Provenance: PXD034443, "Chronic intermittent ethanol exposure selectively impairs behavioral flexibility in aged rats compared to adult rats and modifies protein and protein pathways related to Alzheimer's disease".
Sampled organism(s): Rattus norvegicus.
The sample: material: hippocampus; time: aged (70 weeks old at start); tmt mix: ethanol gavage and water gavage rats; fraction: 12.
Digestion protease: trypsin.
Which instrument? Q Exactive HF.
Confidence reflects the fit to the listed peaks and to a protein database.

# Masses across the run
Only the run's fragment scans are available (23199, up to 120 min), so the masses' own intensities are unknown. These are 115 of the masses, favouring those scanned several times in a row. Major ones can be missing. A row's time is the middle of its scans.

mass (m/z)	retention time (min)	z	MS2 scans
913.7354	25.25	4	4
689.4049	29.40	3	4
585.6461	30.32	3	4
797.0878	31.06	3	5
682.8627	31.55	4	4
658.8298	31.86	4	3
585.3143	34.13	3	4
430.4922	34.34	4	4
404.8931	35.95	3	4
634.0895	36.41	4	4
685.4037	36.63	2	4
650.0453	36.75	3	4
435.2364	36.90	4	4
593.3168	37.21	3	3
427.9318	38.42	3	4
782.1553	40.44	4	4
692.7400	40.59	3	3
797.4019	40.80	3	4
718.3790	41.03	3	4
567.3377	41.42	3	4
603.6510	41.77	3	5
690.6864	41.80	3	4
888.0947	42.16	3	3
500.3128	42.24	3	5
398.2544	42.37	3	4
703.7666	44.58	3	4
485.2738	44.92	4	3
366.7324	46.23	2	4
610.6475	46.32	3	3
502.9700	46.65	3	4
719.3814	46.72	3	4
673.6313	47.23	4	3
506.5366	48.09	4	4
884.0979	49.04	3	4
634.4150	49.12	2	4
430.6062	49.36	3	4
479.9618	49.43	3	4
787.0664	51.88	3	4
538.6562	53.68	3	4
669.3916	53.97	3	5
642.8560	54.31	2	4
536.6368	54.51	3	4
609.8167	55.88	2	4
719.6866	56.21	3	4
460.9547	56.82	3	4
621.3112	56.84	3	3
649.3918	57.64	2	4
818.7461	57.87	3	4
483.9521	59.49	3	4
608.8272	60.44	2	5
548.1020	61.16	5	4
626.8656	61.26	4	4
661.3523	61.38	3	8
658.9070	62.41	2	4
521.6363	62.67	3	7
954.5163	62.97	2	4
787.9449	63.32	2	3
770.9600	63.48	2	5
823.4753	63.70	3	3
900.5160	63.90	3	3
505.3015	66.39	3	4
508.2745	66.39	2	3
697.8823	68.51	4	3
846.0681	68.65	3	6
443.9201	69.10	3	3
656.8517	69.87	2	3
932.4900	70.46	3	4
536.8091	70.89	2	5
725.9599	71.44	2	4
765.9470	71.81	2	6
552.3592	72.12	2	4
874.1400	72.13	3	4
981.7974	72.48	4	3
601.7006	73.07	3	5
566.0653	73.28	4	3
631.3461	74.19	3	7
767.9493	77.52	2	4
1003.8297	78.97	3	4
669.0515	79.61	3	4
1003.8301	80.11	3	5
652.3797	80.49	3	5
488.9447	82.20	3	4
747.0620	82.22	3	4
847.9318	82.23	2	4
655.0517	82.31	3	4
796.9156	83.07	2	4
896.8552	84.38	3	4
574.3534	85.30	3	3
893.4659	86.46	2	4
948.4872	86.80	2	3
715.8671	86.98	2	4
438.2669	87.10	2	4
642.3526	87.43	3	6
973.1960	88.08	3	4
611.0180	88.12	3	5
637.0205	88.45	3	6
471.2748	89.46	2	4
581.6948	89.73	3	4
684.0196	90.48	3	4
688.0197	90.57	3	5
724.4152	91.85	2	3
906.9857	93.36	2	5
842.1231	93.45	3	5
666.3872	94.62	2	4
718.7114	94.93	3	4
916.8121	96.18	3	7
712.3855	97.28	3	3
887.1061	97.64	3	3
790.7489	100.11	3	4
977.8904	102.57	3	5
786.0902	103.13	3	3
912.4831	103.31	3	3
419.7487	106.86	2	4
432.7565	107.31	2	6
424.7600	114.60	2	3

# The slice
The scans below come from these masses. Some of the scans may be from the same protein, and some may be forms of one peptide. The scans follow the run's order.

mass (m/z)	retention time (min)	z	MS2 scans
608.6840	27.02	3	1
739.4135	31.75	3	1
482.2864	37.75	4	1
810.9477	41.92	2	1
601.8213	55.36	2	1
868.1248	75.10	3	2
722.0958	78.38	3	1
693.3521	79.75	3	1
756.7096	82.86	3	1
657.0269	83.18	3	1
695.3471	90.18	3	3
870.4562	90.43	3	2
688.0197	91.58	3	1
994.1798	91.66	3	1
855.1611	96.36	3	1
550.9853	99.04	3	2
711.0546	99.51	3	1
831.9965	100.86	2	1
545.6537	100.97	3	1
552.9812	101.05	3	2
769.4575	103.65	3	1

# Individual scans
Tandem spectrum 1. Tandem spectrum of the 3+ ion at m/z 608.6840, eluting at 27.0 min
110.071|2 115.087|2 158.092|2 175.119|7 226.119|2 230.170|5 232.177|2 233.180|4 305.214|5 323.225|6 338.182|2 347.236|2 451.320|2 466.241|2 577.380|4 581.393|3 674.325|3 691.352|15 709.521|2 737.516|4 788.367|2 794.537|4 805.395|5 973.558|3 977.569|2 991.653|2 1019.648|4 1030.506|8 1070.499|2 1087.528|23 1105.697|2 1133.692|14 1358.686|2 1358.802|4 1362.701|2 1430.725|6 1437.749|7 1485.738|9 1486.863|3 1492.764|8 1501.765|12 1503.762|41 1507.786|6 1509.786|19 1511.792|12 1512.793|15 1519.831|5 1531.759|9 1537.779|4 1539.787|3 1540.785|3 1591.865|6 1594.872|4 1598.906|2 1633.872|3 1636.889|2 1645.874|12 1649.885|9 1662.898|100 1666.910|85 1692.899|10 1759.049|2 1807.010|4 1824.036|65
Likeliest peptide: (tmtpro)-K(tmtpro)GPQNPQQYR
Confidence: secure
Could also be: n/a
What each peak is: {"158.09": "y_1-NH3", "175.12": "y_1", "305.21": "intact tag", "338.18": "y_2", "466.24": "y_3", "674.33": "y_5-NH3", "691.35": "y_5", "709.52": "a_1", "737.52": "b_1", "788.37": "y_6-NH3", "794.54": "b_2", "805.40": "y_6", "991.65": "a_4", "1019.65": "b_4", "1030.51": "y_8", "1070.50": "y_9-NH3", "1087.53": "y_9", "1105.70": "a_5", "1133.69": "b_5", "1358.80": "b_7", "1486.86": "b_8", "1824.04": "p"}

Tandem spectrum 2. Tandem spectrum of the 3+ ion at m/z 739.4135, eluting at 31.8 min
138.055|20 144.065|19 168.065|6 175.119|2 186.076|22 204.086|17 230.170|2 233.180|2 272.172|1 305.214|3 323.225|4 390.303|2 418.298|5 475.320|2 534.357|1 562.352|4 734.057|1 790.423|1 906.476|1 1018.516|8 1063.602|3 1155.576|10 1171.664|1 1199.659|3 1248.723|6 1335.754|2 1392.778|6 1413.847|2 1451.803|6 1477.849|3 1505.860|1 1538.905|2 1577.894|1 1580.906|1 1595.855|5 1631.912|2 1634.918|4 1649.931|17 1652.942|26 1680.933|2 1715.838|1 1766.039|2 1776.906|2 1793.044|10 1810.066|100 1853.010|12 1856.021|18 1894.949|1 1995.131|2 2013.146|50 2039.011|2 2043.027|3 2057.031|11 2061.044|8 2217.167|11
Likeliest peptide: (tmtpro)-LGSPSSATTK(tmtpro)PR plus O-linked sugar of composition HexNAc2 (+406.159 Da), site not determined
Confidence: probable
Could also be: n/a
What each peak is: {"138.06": "HexNAc fragment", "144.07": "HexNAc fragment", "168.07": "HexNAc-2H2O", "175.12": "y_1", "186.08": "HexNAc-H2O", "204.09": "HexNAc", "272.17": "y_2", "305.21": "intact tag", "390.30": "a_1", "418.30": "b_1", "475.32": "b_2", "534.36": "a_3", "562.35": "b_3", "1248.72": "y_9", "1335.75": "y_10", "1392.78": "y_11", "1538.91": "b_10", "1810.07": "Y0", "2013.15": "Y1"}

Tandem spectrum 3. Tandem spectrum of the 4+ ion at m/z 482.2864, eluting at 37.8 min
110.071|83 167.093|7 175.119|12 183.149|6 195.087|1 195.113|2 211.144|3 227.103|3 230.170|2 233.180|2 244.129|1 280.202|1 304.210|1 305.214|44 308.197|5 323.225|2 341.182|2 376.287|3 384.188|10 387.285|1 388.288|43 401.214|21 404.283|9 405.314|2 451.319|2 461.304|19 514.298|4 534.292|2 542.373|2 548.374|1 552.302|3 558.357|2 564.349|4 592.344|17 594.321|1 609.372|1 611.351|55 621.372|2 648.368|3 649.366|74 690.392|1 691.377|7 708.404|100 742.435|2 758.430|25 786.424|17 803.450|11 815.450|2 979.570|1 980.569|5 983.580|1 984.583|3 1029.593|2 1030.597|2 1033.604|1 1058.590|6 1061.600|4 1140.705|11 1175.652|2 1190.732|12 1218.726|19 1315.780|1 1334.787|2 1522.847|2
Likeliest peptide: (tmtpro)-VGMGHK(tmtpro)PPIPER
Confidence: secure
Could also be: n/a
What each peak is: {"110.07": "immonium H", "167.09": "internal GH-CO", "175.12": "y_1", "183.15": "internal PI-CO", "195.09": "internal GH", "195.11": "internal PP", "211.14": "internal PI", "227.10": "internal PE", "305.21": "intact tag", "308.20": "internal PPI", "376.29": "a_1", "384.19": "y_3-NH3", "401.21": "y_3", "404.28": "b_1", "461.30": "b_2", "514.30": "y_4", "534.29": "internal PPIPE", "564.35": "a_3", "592.34": "b_3", "594.32": "y_5-NH3", "611.35": "y_5", "621.37": "a_4", "649.37": "b_4", "690.39": "y_6-H2O", "691.38": "y_6-NH3", "708.40": "y_6", "758.43": "a_5", "786.42": "b_5", "1140.71": "y_7", "1190.73": "a_6", "1218.73": "b_6", "1315.78": "b_7", "1334.79": "y_9", "1522.85": "y_11"}

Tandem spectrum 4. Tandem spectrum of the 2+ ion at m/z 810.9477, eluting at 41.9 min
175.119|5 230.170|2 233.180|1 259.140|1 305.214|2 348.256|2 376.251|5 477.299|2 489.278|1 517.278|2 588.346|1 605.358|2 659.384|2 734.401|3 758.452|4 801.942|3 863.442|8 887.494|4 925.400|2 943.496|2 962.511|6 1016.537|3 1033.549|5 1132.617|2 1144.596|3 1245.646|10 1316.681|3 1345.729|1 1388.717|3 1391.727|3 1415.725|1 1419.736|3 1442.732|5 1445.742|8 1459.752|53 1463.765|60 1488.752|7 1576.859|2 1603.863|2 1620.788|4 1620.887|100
Likeliest peptide: (tmtpro)-ATQEEVAVNVTR
Confidence: secure
Could also be: n/a
What each peak is: {"175.12": "y_1", "259.14": "y_2-NH3", "305.21": "intact tag", "348.26": "a_1", "376.25": "b_1", "477.30": "b_2", "489.28": "y_4", "588.35": "y_5", "605.36": "b_3", "659.38": "y_6", "734.40": "b_4", "758.45": "y_7", "801.94": "p-H2O++", "863.44": "b_5", "887.49": "y_8", "962.51": "b_6", "1016.54": "y_9", "1033.55": "b_7", "1132.62": "b_8", "1144.60": "y_10", "1245.65": "y_11", "1345.73": "b_10", "1620.89": "p"}

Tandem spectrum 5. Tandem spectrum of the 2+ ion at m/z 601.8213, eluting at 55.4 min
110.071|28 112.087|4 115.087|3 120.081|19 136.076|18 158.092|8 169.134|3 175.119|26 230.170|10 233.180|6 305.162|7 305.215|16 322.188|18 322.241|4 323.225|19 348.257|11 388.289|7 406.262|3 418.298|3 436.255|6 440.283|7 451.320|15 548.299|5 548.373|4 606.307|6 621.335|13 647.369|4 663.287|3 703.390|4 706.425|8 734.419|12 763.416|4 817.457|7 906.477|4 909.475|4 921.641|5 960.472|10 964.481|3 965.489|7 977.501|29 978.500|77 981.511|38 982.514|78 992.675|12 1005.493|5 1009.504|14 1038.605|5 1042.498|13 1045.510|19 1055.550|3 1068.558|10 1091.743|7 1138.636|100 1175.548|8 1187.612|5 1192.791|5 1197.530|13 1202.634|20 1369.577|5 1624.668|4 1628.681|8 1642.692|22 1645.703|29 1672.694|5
Likeliest peptide: (tmtpro)-MQGLM(ox)FR
Confidence: probable
Could also be: n/a
What each peak is: {"112.09": "immonium R-NH3", "120.08": "immonium F", "158.09": "y_1-NH3", "175.12": "y_1", "305.16": "y_2-NH3", "305.22": "intact tag", "322.19": "y_2", "436.26": "b_1", "621.34": "b_3", "703.39": "y_6-CH4SO", "706.43": "a_4", "734.42": "b_4", "817.46": "b_5-CH4SO", "1202.63": "p"}

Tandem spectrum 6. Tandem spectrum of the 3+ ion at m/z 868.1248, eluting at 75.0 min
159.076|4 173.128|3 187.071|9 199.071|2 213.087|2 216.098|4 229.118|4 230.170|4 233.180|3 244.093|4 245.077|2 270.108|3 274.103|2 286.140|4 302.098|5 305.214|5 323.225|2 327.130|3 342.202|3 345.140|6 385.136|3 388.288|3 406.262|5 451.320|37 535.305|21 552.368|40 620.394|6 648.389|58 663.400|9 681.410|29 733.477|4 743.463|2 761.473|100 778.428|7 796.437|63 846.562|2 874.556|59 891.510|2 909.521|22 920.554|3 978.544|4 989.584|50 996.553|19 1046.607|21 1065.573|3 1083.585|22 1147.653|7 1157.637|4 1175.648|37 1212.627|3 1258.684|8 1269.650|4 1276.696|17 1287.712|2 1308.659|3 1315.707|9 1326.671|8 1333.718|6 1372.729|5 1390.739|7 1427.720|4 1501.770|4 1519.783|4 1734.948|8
Likeliest peptide: (tmtpro)-TEILLDGETGGESSLDETK(tmtpro)
Confidence: secure
Could also be: n/a
What each peak is: {"159.08": "internal TG", "187.07": "internal GE", "216.10": "internal TGG", "229.12": "internal LD", "244.09": "internal GGE", "245.08": "internal DE", "274.10": "internal GES", "286.14": "internal LDG", "302.10": "internal DGE", "305.21": "intact tag", "342.20": "internal LLD", "345.14": "internal GETG", "406.26": "b_1", "451.32": "y_1", "535.31": "b_2", "552.37": "y_2", "620.39": "a_3", "648.39": "b_3", "663.40": "y_3-H2O", "681.41": "y_3", "733.48": "a_4", "743.46": "b_4-H2O", "761.47": "b_4", "778.43": "y_4-H2O", "796.44": "y_4", "846.56": "a_5", "874.56": "b_5", "891.51": "y_5-H2O", "909.52": "y_5", "978.54": "y_6-H2O", "989.58": "b_6", "996.55": "y_6", "1046.61": "b_7", "1065.57": "y_7-H2O", "1083.59": "y_7", "1147.65": "a_8", "1157.64": "b_8-H2O", "1175.65": "b_8", "1212.63": "y_8", "1258.68": "b_9-H2O", "1269.65": "y_9", "1276.70": "b_9", "1308.66": "y_10-H2O", "1315.71": "b_10-H2O", "1326.67": "y_10", "1333.72": "b_10", "1372.73": "b_11-H2O", "1390.74": "b_11", "1427.72": "y_11", "1501.77": "b_12-H2O", "1519.78": "b_12"}

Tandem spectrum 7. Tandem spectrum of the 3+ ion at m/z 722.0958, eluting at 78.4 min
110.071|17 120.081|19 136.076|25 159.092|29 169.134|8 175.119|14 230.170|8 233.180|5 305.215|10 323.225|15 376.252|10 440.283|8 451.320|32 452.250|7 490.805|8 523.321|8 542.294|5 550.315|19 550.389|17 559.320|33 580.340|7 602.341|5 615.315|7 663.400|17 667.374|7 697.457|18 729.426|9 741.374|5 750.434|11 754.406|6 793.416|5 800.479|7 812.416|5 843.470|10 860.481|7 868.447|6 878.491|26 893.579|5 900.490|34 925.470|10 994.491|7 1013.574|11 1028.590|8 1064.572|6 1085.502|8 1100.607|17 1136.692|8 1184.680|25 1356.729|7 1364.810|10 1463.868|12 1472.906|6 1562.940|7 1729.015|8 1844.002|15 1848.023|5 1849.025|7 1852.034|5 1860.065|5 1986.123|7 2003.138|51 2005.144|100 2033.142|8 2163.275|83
Likeliest peptide: (tmtpro)-AK(tmtpro)GDGVVEVVWAGLR
Confidence: secure
Could also be: n/a
What each peak is: {"159.09": "immonium W", "175.12": "y_1", "305.22": "intact tag", "376.25": "b_1", "490.81": "b_4++", "602.34": "y_5", "800.48": "y_7", "1028.59": "y_9", "1136.69": "b_6", "1184.68": "y_11", "1356.73": "y_13", "1364.81": "b_8", "1463.87": "b_9", "1562.94": "b_10", "1860.07": "b_13-NH3"}

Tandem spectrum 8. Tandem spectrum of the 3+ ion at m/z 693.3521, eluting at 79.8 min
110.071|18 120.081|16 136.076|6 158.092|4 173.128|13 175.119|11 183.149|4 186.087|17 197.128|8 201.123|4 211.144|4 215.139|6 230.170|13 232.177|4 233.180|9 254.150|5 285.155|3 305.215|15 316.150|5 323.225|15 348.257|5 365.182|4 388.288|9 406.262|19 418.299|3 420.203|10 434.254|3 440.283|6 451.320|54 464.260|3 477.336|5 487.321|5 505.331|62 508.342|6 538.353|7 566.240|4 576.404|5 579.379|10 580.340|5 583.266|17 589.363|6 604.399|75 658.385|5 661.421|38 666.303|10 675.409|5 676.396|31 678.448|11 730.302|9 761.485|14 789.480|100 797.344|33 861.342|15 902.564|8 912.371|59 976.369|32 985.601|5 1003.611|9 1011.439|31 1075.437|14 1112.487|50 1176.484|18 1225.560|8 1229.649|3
Likeliest peptide: (tmtpro)-TVVGQITVDMM(ox)YGGMR
Confidence: probable
Could also be: n/a
What each peak is: {"136.08": "immonium Y", "158.09": "y_1-NH3", "173.13": "internal TV-CO", "175.12": "y_1", "186.09": "internal GQ", "197.13": "internal IT-H2O", "201.12": "internal TV", "215.14": "internal IT", "285.16": "internal VGQ", "305.22": "intact tag", "316.15": "internal TVD", "406.26": "b_1", "420.20": "y_4", "477.34": "a_2", "487.32": "b_2-H2O", "505.33": "b_2", "566.24": "y_5-NH3", "576.40": "a_3", "583.27": "y_5", "604.40": "b_3", "661.42": "b_4", "666.30": "y_6-CH4SO", "730.30": "y_6", "761.49": "a_5", "789.48": "b_5", "797.34": "y_7-CH4SO", "861.34": "y_7", "902.56": "b_6", "912.37": "y_8-CH4SO", "976.37": "y_8", "985.60": "b_7-H2O", "1003.61": "b_7", "1011.44": "y_9-CH4SO", "1075.44": "y_9", "1112.49": "y_10-CH4SO", "1176.48": "y_10"}

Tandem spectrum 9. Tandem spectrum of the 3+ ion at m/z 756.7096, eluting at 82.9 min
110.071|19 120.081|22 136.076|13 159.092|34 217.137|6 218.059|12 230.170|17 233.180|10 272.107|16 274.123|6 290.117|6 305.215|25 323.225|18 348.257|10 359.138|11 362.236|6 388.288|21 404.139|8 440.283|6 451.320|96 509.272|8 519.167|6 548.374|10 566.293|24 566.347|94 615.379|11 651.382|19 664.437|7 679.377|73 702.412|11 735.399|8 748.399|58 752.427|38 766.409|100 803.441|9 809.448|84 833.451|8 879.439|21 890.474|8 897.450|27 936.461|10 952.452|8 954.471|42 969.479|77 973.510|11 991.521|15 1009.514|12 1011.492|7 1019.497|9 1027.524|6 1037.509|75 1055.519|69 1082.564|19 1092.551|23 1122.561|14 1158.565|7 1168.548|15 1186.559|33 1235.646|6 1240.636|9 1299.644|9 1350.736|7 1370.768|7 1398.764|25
Likeliest peptide: (tmtpro)-GM(ox)GLSMGTMIC(cam)GWDK(tmtpro)
Confidence: secure
Could also be: n/a
What each peak is: {"159.09": "immonium W", "218.06": "internal C(cam)G", "272.11": "internal MGT-H2O", "274.12": "internal IC(cam)", "290.12": "internal MGT", "305.22": "intact tag", "359.14": "internal GWD", "362.24": "b_1", "404.14": "internal C(cam)GW", "451.32": "y_1", "509.27": "b_2", "519.17": "internal C(cam)GWD", "566.29": "b_3", "566.35": "y_2", "615.38": "b_4-CH4SO", "651.38": "a_4", "679.38": "b_4", "702.41": "b_5-CH4SO", "735.40": "y_3-NH3", "748.40": "b_5-H2O", "752.43": "y_3", "766.41": "b_5", "809.45": "y_4", "833.45": "b_6-CH4SO", "879.44": "b_6-H2O", "890.47": "b_7-CH4SO", "897.45": "b_6", "936.46": "b_7-H2O", "952.45": "y_5-NH3", "954.47": "b_7", "969.48": "y_5", "991.52": "b_8-CH4SO", "1027.52": "a_8", "1037.51": "b_8-H2O", "1055.52": "b_8", "1082.56": "y_6", "1122.56": "b_9-CH4SO", "1158.57": "a_9", "1168.55": "b_9-H2O", "1186.56": "b_9", "1235.65": "b_10-CH4SO", "1299.64": "b_10"}

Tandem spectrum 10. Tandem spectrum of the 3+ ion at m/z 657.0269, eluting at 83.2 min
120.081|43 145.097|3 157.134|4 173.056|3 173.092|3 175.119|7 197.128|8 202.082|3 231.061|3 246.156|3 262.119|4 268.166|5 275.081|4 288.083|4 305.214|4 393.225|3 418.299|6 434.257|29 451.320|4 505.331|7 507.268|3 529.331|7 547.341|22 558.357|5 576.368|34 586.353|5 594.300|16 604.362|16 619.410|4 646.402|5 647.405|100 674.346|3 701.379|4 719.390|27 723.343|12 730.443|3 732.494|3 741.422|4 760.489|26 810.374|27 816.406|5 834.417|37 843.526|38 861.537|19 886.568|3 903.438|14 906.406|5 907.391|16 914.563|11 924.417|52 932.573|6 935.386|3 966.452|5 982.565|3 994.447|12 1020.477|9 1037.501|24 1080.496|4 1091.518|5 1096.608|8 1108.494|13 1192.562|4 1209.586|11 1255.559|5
Likeliest peptide: (tmtpro)-LSAAITALNSESNFAR
Confidence: secure
Could also be: n/a
What each peak is: {"120.08": "immonium F", "145.10": "internal TA-CO", "173.09": "internal TA", "175.12": "y_1", "202.08": "internal NS", "246.16": "y_2", "262.12": "internal NF", "305.21": "intact tag", "393.23": "y_3", "418.30": "b_1", "505.33": "b_2", "507.27": "y_4", "558.36": "b_3-H2O", "576.37": "b_3", "594.30": "y_5", "619.41": "a_4", "647.41": "b_4", "723.34": "y_6", "732.49": "a_5", "760.49": "b_5", "810.37": "y_7", "843.53": "b_6-H2O", "861.54": "b_6", "906.41": "y_8-H2O", "907.39": "y_8-NH3", "914.56": "b_7-H2O", "924.42": "y_8", "932.57": "b_7", "1020.48": "y_9-NH3", "1037.50": "y_9", "1091.52": "y_10-NH3", "1192.56": "y_11-NH3", "1209.59": "y_11"}

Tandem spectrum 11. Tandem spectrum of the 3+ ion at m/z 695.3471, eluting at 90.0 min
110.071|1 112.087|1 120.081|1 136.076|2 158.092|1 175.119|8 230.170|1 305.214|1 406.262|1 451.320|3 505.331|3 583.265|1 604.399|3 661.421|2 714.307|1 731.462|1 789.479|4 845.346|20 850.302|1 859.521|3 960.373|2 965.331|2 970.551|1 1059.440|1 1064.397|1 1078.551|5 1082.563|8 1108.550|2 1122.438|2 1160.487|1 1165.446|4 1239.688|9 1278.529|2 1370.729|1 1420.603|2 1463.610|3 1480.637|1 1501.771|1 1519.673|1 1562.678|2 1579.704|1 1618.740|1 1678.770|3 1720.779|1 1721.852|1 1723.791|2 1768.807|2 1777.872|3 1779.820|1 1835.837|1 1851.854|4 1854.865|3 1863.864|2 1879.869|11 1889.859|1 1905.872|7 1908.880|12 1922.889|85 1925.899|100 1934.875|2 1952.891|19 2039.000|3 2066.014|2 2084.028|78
Likeliest peptide: unknown

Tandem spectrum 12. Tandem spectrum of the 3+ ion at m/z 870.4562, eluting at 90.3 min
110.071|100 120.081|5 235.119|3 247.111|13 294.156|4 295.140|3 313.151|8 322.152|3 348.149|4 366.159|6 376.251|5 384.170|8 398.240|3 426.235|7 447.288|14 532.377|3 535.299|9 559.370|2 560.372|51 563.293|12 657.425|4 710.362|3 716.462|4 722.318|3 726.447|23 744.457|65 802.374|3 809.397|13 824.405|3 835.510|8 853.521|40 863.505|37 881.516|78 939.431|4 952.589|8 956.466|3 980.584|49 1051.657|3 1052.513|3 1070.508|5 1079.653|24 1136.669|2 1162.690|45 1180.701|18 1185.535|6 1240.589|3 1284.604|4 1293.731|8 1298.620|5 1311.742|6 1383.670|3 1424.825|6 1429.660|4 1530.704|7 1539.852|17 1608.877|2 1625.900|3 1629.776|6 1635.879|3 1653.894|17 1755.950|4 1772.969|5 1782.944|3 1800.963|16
Likeliest peptide: (tmtpro)-AALPSHVVTMLDNFPTNLHPM
Confidence: secure
Could also be: n/a
What each peak is: {"110.07": "immonium H", "120.08": "immonium F", "235.12": "internal HP", "247.11": "y_2", "295.14": "internal PTN-H2O", "313.15": "internal PTN", "322.15": "internal PSH", "366.16": "y_3-H2O", "376.25": "b_1", "384.17": "y_3", "426.24": "internal PTNL", "447.29": "b_2", "532.38": "a_3", "560.37": "b_3", "563.29": "internal PTNLH", "657.43": "b_4", "716.46": "a_5", "726.45": "b_5-H2O", "744.46": "b_5", "809.40": "y_7", "853.52": "a_6", "863.51": "b_6-H2O", "881.52": "b_6", "939.43": "y_8-NH3", "952.59": "a_7", "956.47": "y_8", "980.58": "b_7", "1051.66": "a_8", "1070.51": "y_9", "1079.65": "b_8", "1162.69": "b_9-H2O", "1180.70": "b_9", "1185.54": "y_10", "1293.73": "b_10-H2O", "1298.62": "y_11", "1311.74": "b_10", "1424.83": "b_11", "1429.66": "y_12", "1530.70": "y_13", "1539.85": "b_12", "1625.90": "a_13", "1629.78": "y_14", "1635.88": "b_13-H2O", "1653.89": "b_13", "1772.97": "a_14", "1782.94": "b_14-H2O", "1800.96": "b_14"}

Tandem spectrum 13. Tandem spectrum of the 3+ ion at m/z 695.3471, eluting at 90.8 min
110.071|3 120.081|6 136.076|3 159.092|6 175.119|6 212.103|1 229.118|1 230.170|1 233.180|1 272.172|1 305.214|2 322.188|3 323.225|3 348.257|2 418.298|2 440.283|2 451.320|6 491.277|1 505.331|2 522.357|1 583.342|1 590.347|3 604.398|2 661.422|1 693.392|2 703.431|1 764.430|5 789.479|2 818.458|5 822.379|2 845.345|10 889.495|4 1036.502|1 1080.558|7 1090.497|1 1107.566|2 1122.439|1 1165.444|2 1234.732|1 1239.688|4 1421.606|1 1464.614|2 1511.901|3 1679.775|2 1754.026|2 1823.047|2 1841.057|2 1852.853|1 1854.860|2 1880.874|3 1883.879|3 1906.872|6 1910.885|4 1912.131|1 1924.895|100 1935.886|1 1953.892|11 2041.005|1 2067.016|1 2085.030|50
Likeliest peptide: (tmtpro)-TVVGQITVDMMYGGMR with a sodium ion in place of a proton (+21.982 Da) (unlocalised)
Confidence: uncertain
Could also be: n/a
What each peak is: {"136.08": "immonium Y", "175.12": "y_1", "305.21": "intact tag", "505.33": "b_2", "604.40": "b_3", "661.42": "b_4", "789.48": "b_5", "845.35": "y_7", "1165.44": "y_10-NH3", "1239.69": "b_9"}

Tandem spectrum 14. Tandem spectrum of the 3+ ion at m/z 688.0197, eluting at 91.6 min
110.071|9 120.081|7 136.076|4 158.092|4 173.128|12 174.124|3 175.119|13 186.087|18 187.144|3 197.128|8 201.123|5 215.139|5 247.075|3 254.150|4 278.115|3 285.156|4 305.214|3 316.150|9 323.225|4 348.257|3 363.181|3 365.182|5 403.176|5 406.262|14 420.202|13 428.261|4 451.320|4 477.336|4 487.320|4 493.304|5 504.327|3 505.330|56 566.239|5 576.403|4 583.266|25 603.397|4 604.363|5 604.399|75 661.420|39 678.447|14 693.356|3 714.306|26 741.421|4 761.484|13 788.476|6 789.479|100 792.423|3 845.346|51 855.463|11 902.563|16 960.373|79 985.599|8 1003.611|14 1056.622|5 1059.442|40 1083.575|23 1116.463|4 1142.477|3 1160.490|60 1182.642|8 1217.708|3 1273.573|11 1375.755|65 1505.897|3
Compared with scan 8, this peptide measures about 16.00 Da lighter. The peaks in common include that scan's b_3, b_4, b_5, b_6, b_7, y_1, y_4 and y_5. Moved by the same mass: scan 8's y_6 to 714.31, y_7 to 845.35, y_8 to 960.37, y_9 to 1059.44, y_10 to 1160.49.
Likeliest peptide: (tmtpro)-TVVGQITVDMMYGGMR
Confidence: secure
Could also be: n/a
What each peak is: {"136.08": "immonium Y", "158.09": "y_1-NH3", "173.13": "internal TV-CO", "175.12": "y_1", "186.09": "internal GQ", "187.14": "internal IT-CO", "197.13": "internal IT-H2O", "201.12": "internal TV", "215.14": "internal IT", "247.08": "internal DM", "278.12": "internal YGG", "285.16": "internal VGQ", "305.21": "intact tag", "316.15": "internal TVD", "363.18": "y_3", "403.18": "y_4-NH3", "406.26": "b_1", "420.20": "y_4", "477.34": "a_2", "487.32": "b_2-H2O", "505.33": "b_2", "566.24": "y_5-NH3", "576.40": "a_3", "583.27": "y_5", "604.40": "b_3", "661.42": "b_4", "714.31": "y_6", "761.48": "a_5", "789.48": "b_5", "845.35": "y_7", "902.56": "b_6", "960.37": "y_8", "985.60": "b_7-H2O", "1003.61": "b_7", "1059.44": "y_9", "1142.48": "y_10-H2O", "1160.49": "y_10", "1217.71": "b_9", "1273.57": "y_11"}

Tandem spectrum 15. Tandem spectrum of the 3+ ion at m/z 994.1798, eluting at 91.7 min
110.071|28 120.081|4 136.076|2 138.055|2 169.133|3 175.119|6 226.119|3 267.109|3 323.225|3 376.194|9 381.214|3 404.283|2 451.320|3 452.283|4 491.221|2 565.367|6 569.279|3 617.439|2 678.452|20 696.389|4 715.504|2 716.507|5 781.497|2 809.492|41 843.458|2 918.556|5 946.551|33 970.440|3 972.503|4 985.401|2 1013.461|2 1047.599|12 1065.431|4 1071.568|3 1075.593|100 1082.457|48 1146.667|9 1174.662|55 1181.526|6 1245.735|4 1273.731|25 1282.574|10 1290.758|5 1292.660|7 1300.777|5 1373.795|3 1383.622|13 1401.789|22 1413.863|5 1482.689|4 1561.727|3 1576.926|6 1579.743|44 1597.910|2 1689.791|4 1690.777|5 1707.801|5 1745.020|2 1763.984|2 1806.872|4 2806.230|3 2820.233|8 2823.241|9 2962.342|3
Likeliest peptide: (tmtpro)-FILMHEVVQPVTTVPSFMEDNSR
Confidence: secure
Could also be: n/a
What each peak is: {"110.07": "immonium H", "120.08": "immonium F", "175.12": "y_1", "226.12": "internal QP", "267.11": "internal HE", "376.19": "y_3", "452.28": "b_1", "491.22": "y_4", "565.37": "b_2", "678.45": "b_3", "781.50": "a_4", "809.49": "b_4", "918.56": "a_5", "946.55": "b_5", "985.40": "y_8", "1047.60": "a_6", "1065.43": "y_9-NH3", "1075.59": "b_6", "1082.46": "y_9", "1146.67": "a_7", "1174.66": "b_7", "1181.53": "y_10", "1245.74": "a_8", "1273.73": "b_8", "1282.57": "y_11", "1373.80": "a_9", "1383.62": "y_12", "1401.79": "b_9", "1482.69": "y_13", "1561.73": "y_14-H2O", "1579.74": "y_14", "1597.91": "b_11", "1689.79": "y_15-H2O", "1690.78": "y_15-NH3", "1707.80": "y_15", "1806.87": "y_16"}

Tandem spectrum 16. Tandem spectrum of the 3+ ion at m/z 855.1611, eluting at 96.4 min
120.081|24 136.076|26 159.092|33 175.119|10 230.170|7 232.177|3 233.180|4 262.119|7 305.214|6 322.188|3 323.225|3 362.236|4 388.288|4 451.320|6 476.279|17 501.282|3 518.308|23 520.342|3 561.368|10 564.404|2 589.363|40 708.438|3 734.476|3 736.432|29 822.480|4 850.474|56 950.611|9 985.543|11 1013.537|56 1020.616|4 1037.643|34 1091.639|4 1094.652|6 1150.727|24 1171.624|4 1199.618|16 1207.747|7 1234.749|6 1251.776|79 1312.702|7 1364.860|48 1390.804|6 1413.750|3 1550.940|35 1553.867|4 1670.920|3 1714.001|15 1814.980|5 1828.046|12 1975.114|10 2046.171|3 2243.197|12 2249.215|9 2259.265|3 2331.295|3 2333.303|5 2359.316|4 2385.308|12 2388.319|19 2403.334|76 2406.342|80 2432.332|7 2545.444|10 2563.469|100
Likeliest peptide: (tmtpro)-GNIFNYWITISK(tmtpro)PVFR
Confidence: secure
Could also be: n/a
What each peak is: {"120.08": "immonium F", "136.08": "immonium Y", "159.09": "immonium W", "175.12": "y_1", "262.12": "internal FN", "305.21": "intact tag", "322.19": "y_2", "362.24": "b_1", "476.28": "b_2", "501.28": "y_4-NH3", "518.31": "y_4", "520.34": "internal SK(tmtpro)", "561.37": "a_3", "589.36": "b_3", "708.44": "a_4", "734.48": "internal TISK(tmtpro)", "736.43": "b_4", "822.48": "a_5", "850.47": "b_5", "950.61": "y_5", "985.54": "a_6", "1013.54": "b_6", "1020.62": "y_6-NH3", "1037.64": "y_6", "1150.73": "y_7", "1171.62": "a_7", "1199.62": "b_7", "1234.75": "y_8-NH3", "1251.78": "y_8", "1312.70": "b_8", "1364.86": "y_9", "1413.75": "b_9", "1550.94": "y_10", "1714.00": "y_11", "1828.05": "y_12", "1975.11": "y_13", "2046.17": "b_12", "2563.47": "p"}

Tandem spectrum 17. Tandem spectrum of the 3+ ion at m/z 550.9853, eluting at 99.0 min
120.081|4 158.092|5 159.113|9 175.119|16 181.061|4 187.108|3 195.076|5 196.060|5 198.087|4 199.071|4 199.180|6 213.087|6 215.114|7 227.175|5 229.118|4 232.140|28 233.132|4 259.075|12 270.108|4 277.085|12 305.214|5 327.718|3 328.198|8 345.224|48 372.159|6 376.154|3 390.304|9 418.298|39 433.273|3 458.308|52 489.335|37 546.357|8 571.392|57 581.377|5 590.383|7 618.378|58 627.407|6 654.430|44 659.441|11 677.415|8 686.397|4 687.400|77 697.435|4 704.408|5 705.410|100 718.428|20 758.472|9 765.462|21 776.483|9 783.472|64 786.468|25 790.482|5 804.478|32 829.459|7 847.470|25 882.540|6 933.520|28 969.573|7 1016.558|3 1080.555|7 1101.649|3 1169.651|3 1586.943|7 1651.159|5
Likeliest peptide: (tmtpro)-IAESVEM(ox)LILGR
Confidence: secure
Could also be: n/a
What each peak is: {"158.09": "y_1-NH3", "159.11": "internal SV-CO", "175.12": "y_1", "187.11": "internal SV", "199.18": "internal LI-CO", "215.11": "y_2-NH3", "227.18": "internal LI", "229.12": "internal VE", "232.14": "y_2", "259.08": "internal EM(ox)-H2O", "277.09": "internal EM(ox)", "305.21": "intact tag", "328.20": "y_3-NH3", "345.22": "y_3", "376.15": "internal VEM(ox)", "390.30": "a_1", "418.30": "b_1", "458.31": "y_4", "489.34": "b_2", "571.39": "y_5", "590.38": "a_3", "618.38": "b_3", "654.43": "y_6-CH4SO", "677.42": "a_4", "687.40": "b_4-H2O", "705.41": "b_4", "718.43": "y_6", "776.48": "a_5", "783.47": "y_7-CH4SO", "786.47": "b_5-H2O", "804.48": "b_5", "829.46": "y_7-H2O", "847.47": "y_7", "882.54": "y_8-CH4SO", "933.52": "b_6", "969.57": "y_9-CH4SO", "1016.56": "b_7-CH4SO", "1080.56": "b_7", "1169.65": "y_11-CH4SO"}

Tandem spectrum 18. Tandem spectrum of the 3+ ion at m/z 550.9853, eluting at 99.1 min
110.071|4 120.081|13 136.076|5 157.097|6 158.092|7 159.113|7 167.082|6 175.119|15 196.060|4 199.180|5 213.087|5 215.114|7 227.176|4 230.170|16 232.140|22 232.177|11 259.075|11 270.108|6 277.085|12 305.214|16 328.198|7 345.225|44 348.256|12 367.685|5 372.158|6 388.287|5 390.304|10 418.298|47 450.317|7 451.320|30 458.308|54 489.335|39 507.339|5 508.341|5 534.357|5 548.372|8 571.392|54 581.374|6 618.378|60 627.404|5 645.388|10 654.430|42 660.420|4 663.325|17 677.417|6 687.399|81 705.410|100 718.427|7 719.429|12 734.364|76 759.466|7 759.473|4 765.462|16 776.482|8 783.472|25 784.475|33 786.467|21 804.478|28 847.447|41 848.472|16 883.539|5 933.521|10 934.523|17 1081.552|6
Same precursor as scan 17 and at about the same time. Recurring here: that scan's b_5, b_6, y_1, y_2, y_3, y_4, y_5 and y_6.
Likeliest peptide: (tmtpro)-IAESVEM(ox)LILGR
Confidence: secure
Could also be: n/a
What each peak is: {"158.09": "y_1-NH3", "175.12": "y_1", "199.18": "internal LI-CO", "215.11": "y_2-NH3", "227.18": "internal LI", "232.14": "y_2", "259.08": "internal EM(ox)-H2O", "277.09": "internal EM(ox)", "305.21": "intact tag", "328.20": "y_3-NH3", "345.23": "y_3", "390.30": "a_1", "418.30": "b_1", "458.31": "y_4", "489.34": "b_2", "571.39": "y_5", "618.38": "b_3", "654.43": "y_6-CH4SO", "677.42": "a_4", "687.40": "b_4-H2O", "705.41": "b_4", "718.43": "y_6", "776.48": "a_5", "783.47": "y_7-CH4SO", "786.47": "b_5-H2O", "804.48": "b_5", "933.52": "b_6"}

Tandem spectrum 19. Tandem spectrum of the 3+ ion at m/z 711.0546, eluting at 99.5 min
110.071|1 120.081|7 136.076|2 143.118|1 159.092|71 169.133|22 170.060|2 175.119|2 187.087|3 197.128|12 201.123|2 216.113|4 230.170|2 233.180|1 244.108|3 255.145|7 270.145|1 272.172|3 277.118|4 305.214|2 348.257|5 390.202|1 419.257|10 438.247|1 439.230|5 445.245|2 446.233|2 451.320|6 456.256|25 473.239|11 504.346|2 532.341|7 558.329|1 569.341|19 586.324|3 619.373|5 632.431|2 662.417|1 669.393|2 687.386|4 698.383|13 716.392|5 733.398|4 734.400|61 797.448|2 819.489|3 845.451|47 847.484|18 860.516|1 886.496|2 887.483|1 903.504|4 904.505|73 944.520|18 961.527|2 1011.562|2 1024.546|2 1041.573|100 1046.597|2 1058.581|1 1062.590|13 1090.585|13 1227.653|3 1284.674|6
Likeliest peptide: (tmtpro)-NLSDIGWPVFEIPSPR
Confidence: secure
Could also be: n/a
What each peak is: {"120.08": "immonium F", "159.09": "immonium W", "169.13": "internal PV-CO", "175.12": "y_1", "197.13": "internal PV", "201.12": "internal LS", "216.11": "internal GW-CO", "244.11": "internal GW", "255.15": "y_2-NH3", "272.17": "y_2", "277.12": "internal FE", "305.21": "intact tag", "390.20": "internal FEI", "419.26": "b_1", "438.25": "y_4-H2O", "439.23": "y_4-NH3", "456.26": "y_4", "473.24": "internal PVFE", "504.35": "a_2", "532.34": "b_2", "569.34": "y_5", "586.32": "internal PVFEI", "619.37": "b_3", "698.38": "y_6", "716.39": "b_4-H2O", "734.40": "b_4", "819.49": "a_5", "845.45": "y_7", "847.48": "b_5", "886.50": "b_6-H2O", "887.48": "b_6-NH3", "904.51": "b_6", "944.52": "y_8", "1024.55": "y_9-NH3", "1041.57": "y_9", "1062.59": "a_7", "1090.59": "b_7", "1227.65": "y_10", "1284.67": "y_11"}

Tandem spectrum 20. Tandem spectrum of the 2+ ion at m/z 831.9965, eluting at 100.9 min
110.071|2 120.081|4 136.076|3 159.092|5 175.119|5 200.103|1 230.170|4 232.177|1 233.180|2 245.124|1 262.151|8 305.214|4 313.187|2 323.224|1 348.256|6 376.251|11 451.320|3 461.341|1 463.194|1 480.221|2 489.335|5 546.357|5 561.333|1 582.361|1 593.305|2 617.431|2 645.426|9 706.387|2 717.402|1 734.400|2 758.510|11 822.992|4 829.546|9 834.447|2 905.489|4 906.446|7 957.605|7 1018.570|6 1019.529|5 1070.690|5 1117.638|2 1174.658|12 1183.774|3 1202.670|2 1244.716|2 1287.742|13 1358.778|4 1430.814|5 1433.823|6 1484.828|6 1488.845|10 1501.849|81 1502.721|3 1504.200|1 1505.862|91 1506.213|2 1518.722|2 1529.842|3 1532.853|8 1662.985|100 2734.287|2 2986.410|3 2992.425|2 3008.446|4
Likeliest peptide: (tmtpro)-ALGVLAQLIW(diox)SR
Confidence: probable
Could also be: n/a
What each peak is: {"159.09": "immonium W", "175.12": "y_1", "245.12": "y_2-NH3", "262.15": "y_2", "305.21": "intact tag", "313.19": "internal LAQ", "348.26": "a_1", "376.25": "b_1", "461.34": "a_2", "463.19": "y_3-NH3", "480.22": "y_3", "489.34": "b_2", "546.36": "b_3", "593.31": "y_4", "617.43": "a_4", "645.43": "b_4", "706.39": "y_5", "758.51": "b_5", "822.99": "p-H2O++", "829.55": "b_6", "834.45": "y_6", "905.49": "y_7", "957.61": "b_7", "1018.57": "y_8", "1070.69": "b_8", "1117.64": "y_9", "1174.66": "y_10", "1183.77": "b_9", "1287.74": "y_11", "1662.99": "p"}

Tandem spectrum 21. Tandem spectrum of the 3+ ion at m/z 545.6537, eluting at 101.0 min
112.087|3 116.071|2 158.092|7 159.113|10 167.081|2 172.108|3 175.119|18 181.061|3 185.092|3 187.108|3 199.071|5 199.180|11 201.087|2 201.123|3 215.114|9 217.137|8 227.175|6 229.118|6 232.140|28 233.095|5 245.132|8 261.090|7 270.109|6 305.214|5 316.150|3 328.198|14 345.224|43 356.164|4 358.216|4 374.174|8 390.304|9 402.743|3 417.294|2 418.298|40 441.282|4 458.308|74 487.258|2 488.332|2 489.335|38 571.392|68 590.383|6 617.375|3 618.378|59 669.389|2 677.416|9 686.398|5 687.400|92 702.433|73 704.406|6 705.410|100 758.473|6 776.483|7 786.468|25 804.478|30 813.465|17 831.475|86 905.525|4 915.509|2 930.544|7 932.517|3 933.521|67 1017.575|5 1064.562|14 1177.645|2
Compared with scan 17, the neutral mass is about 15.99 Da lighter. Shared peaks include that scan's b_4, b_5, b_6, y_1, y_2, y_3, y_4 and y_5. Moved by the same mass: scan 17's b_7 to 1064.56, y_6 to 702.43, y_7 to 831.48.
Likeliest peptide: (tmtpro)-IAESVEMLILGR
Confidence: secure
Could also be: n/a
What each peak is: {"112.09": "immonium R-NH3", "158.09": "y_1-NH3", "159.11": "internal SV-CO", "175.12": "y_1", "187.11": "internal SV", "199.18": "internal LI-CO", "201.09": "internal AE", "201.12": "internal VE-CO", "215.11": "y_2-NH3", "217.14": "internal ML-CO", "227.18": "internal LI", "229.12": "internal VE", "232.14": "y_2", "233.10": "internal EM-CO", "245.13": "internal ML", "261.09": "internal EM", "305.21": "intact tag", "316.15": "internal ESV", "328.20": "y_3-NH3", "345.22": "y_3", "356.16": "internal EML-H2O", "358.22": "internal MLI", "374.17": "internal EML", "390.30": "a_1", "418.30": "b_1", "441.28": "y_4-NH3", "458.31": "y_4", "487.26": "internal EMLI", "489.34": "b_2", "571.39": "y_5", "590.38": "a_3", "618.38": "b_3", "677.42": "a_4", "687.40": "b_4-H2O", "702.43": "y_6", "705.41": "b_4", "776.48": "a_5", "786.47": "b_5-H2O", "804.48": "b_5", "813.47": "y_7-H2O", "831.48": "y_7", "905.53": "a_6", "915.51": "b_6-H2O", "930.54": "y_8", "933.52": "b_6", "1017.58": "y_9", "1064.56": "b_7", "1177.65": "b_8"}

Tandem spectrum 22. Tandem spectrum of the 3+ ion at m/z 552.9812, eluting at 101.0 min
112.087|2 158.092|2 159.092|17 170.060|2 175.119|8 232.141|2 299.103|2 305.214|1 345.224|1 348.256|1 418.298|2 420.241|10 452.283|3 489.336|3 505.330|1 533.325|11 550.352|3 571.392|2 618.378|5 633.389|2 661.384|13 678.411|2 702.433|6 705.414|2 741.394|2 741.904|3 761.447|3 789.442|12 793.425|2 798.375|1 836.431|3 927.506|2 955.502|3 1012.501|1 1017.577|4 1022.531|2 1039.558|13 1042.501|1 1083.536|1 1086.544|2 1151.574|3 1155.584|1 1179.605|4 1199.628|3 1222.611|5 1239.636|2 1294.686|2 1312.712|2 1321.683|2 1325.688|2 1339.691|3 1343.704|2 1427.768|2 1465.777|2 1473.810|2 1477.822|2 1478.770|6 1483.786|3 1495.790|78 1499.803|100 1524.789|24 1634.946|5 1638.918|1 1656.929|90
Likeliest peptide: (tmtpro)-IAESVEMLILGR + a sodium ion in place of a proton (+21.982 Da) (site open)
Confidence: uncertain
Could also be: n/a
What each peak is: {"112.09": "immonium R-NH3", "158.09": "y_1-NH3", "175.12": "y_1", "232.14": "y_2", "305.21": "intact tag", "345.22": "y_3", "418.30": "b_1", "489.34": "b_2", "571.39": "y_5", "618.38": "b_3", "702.43": "y_6", "705.41": "b_4", "836.43": "y_7-NH3", "927.51": "a_6", "955.50": "b_6", "1022.53": "y_9-NH3", "1039.56": "y_9", "1086.54": "b_7", "1151.57": "y_10-NH3", "1199.63": "b_8", "1222.61": "y_11-NH3", "1239.64": "y_11", "1312.71": "b_9", "1656.93": "p"}

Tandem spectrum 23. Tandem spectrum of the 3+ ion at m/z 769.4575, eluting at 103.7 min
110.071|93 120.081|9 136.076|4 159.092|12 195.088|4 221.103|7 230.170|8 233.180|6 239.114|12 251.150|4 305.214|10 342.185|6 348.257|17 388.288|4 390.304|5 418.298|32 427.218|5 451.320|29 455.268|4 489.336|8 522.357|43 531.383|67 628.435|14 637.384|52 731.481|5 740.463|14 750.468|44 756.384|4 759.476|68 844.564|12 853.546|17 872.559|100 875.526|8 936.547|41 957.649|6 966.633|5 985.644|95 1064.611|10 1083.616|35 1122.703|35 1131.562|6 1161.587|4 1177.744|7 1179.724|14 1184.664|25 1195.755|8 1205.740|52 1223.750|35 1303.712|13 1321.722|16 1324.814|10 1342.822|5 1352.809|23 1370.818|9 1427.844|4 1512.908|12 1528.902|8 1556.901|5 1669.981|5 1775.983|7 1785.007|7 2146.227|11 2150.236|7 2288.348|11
Likeliest peptide: (tmtpro)-LLPMLIHTFWIDAK(tmtpro)
Confidence: secure
Could also be: n/a
What each peak is: {"110.07": "immonium H", "120.08": "immonium F", "159.09": "immonium W", "221.10": "internal HT-H2O", "239.11": "internal HT", "251.15": "internal IH", "305.21": "intact tag", "342.19": "internal LPM", "390.30": "a_1", "418.30": "b_1", "451.32": "y_1", "455.27": "internal LPML", "522.36": "y_2", "531.38": "b_2", "628.44": "b_3", "637.38": "y_3", "731.48": "a_4", "750.47": "y_4", "759.48": "b_4", "844.56": "a_5", "872.56": "b_5", "936.55": "y_5", "957.65": "a_6", "985.64": "b_6", "1083.62": "y_6", "1122.70": "b_7", "1184.66": "y_7", "1195.76": "a_8", "1205.74": "b_8-H2O", "1223.75": "b_8", "1303.71": "y_8-H2O", "1321.72": "y_8", "1342.82": "a_9", "1352.81": "b_9-H2O", "1370.82": "b_9", "1528.90": "a_10", "1556.90": "b_10", "1669.98": "b_11", "1775.98": "y_12", "1785.01": "b_12"}

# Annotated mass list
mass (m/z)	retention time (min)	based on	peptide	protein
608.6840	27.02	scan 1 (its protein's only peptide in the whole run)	(tmtpro)-K(tmtpro)GPQNPQQYR	Tmem94 (rests on one peptide)
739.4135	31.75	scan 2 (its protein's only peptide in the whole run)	(tmtpro)-LGSPSSATTK(tmtpro)PR and O-linked sugar of composition HexNAc2 (+406.159 Da), position not fixed by the fragments	Sez6l (rests on one peptide)
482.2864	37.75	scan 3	(tmtpro)-VGMGHK(tmtpro)PPIPER	Map3k4
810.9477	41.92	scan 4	(tmtpro)-ATQEEVAVNVTR	Dock9
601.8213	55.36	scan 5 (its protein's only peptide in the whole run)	(tmtpro)-MQGLM(ox)FR	Fam136a (rests on one peptide)
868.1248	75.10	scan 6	(tmtpro)-TEILLDGETGGESSLDETK(tmtpro)	Palm3
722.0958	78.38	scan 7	(tmtpro)-AK(tmtpro)GDGVVEVVWAGLR	Palm3
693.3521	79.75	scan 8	(tmtpro)-TVVGQITVDMM(ox)YGGMR	Cs
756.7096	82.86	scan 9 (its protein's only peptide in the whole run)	(tmtpro)-GM(ox)GLSMGTMIC(cam)GWDK(tmtpro)	Psmb5 (rests on one peptide)
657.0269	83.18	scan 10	(tmtpro)-LSAAITALNSESNFAR	Cs
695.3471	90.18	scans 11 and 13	(tmtpro)-TVVGQITVDMMYGGMR with a sodium ion in place of a proton (+21.982 Da) (unlocalised) (only a guess)	Cs, if the peptide is right
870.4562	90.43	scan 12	(tmtpro)-AALPSHVVTMLDNFPTNLHPM	Cs
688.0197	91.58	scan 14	(tmtpro)-TVVGQITVDMMYGGMR	Cs
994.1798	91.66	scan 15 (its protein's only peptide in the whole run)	(tmtpro)-FILMHEVVQPVTTVPSFMEDNSR	Sema5a (rests on one peptide)
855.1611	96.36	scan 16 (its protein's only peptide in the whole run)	(tmtpro)-GNIFNYWITISK(tmtpro)PVFR	Tmem126a (rests on one peptide)
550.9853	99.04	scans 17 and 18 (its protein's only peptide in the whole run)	(tmtpro)-IAESVEM(ox)LILGR	Slc2a3 (rests on one peptide)
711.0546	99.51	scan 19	(tmtpro)-NLSDIGWPVFEIPSPR	Map3k4
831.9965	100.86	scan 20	(tmtpro)-ALGVLAQLIW(diox)SR	Cs
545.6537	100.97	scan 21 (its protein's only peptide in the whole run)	(tmtpro)-IAESVEMLILGR	Slc2a3 (rests on one peptide)
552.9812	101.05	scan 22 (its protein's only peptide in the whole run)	(tmtpro)-IAESVEMLILGR plus a sodium ion in place of a proton (+21.982 Da), site not determined (only a guess)	Slc2a3, if the peptide is right (rests on one peptide)
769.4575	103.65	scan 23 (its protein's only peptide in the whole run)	(tmtpro)-LLPMLIHTFWIDAK(tmtpro)	Mtx1 (rests on one peptide)

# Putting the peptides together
- Scans 3 and 19: 2 peptides of Mitogen-activated protein kinase kinase kinase 4 (Map3k4, A0A8I5ZUS1). These scans cover residues 411-426 and 1549-1560 of its 1619 residues.
- Scans 6 and 7: 2 peptides of RCG51505, isoform CRA_a (Palm3, A6IYB5). These scans cover residues 222-236 and 531-549 of its 733 residues.
- Scans 8, 10, 12, 14 and 20: 4 peptides of Citrate synthase, mitochondrial (Cs, Q8VHF5). These scans cover residues 58-73, 145-165, 168-183 and 429-440 of its 466 residues. Scan 13 may belong here too.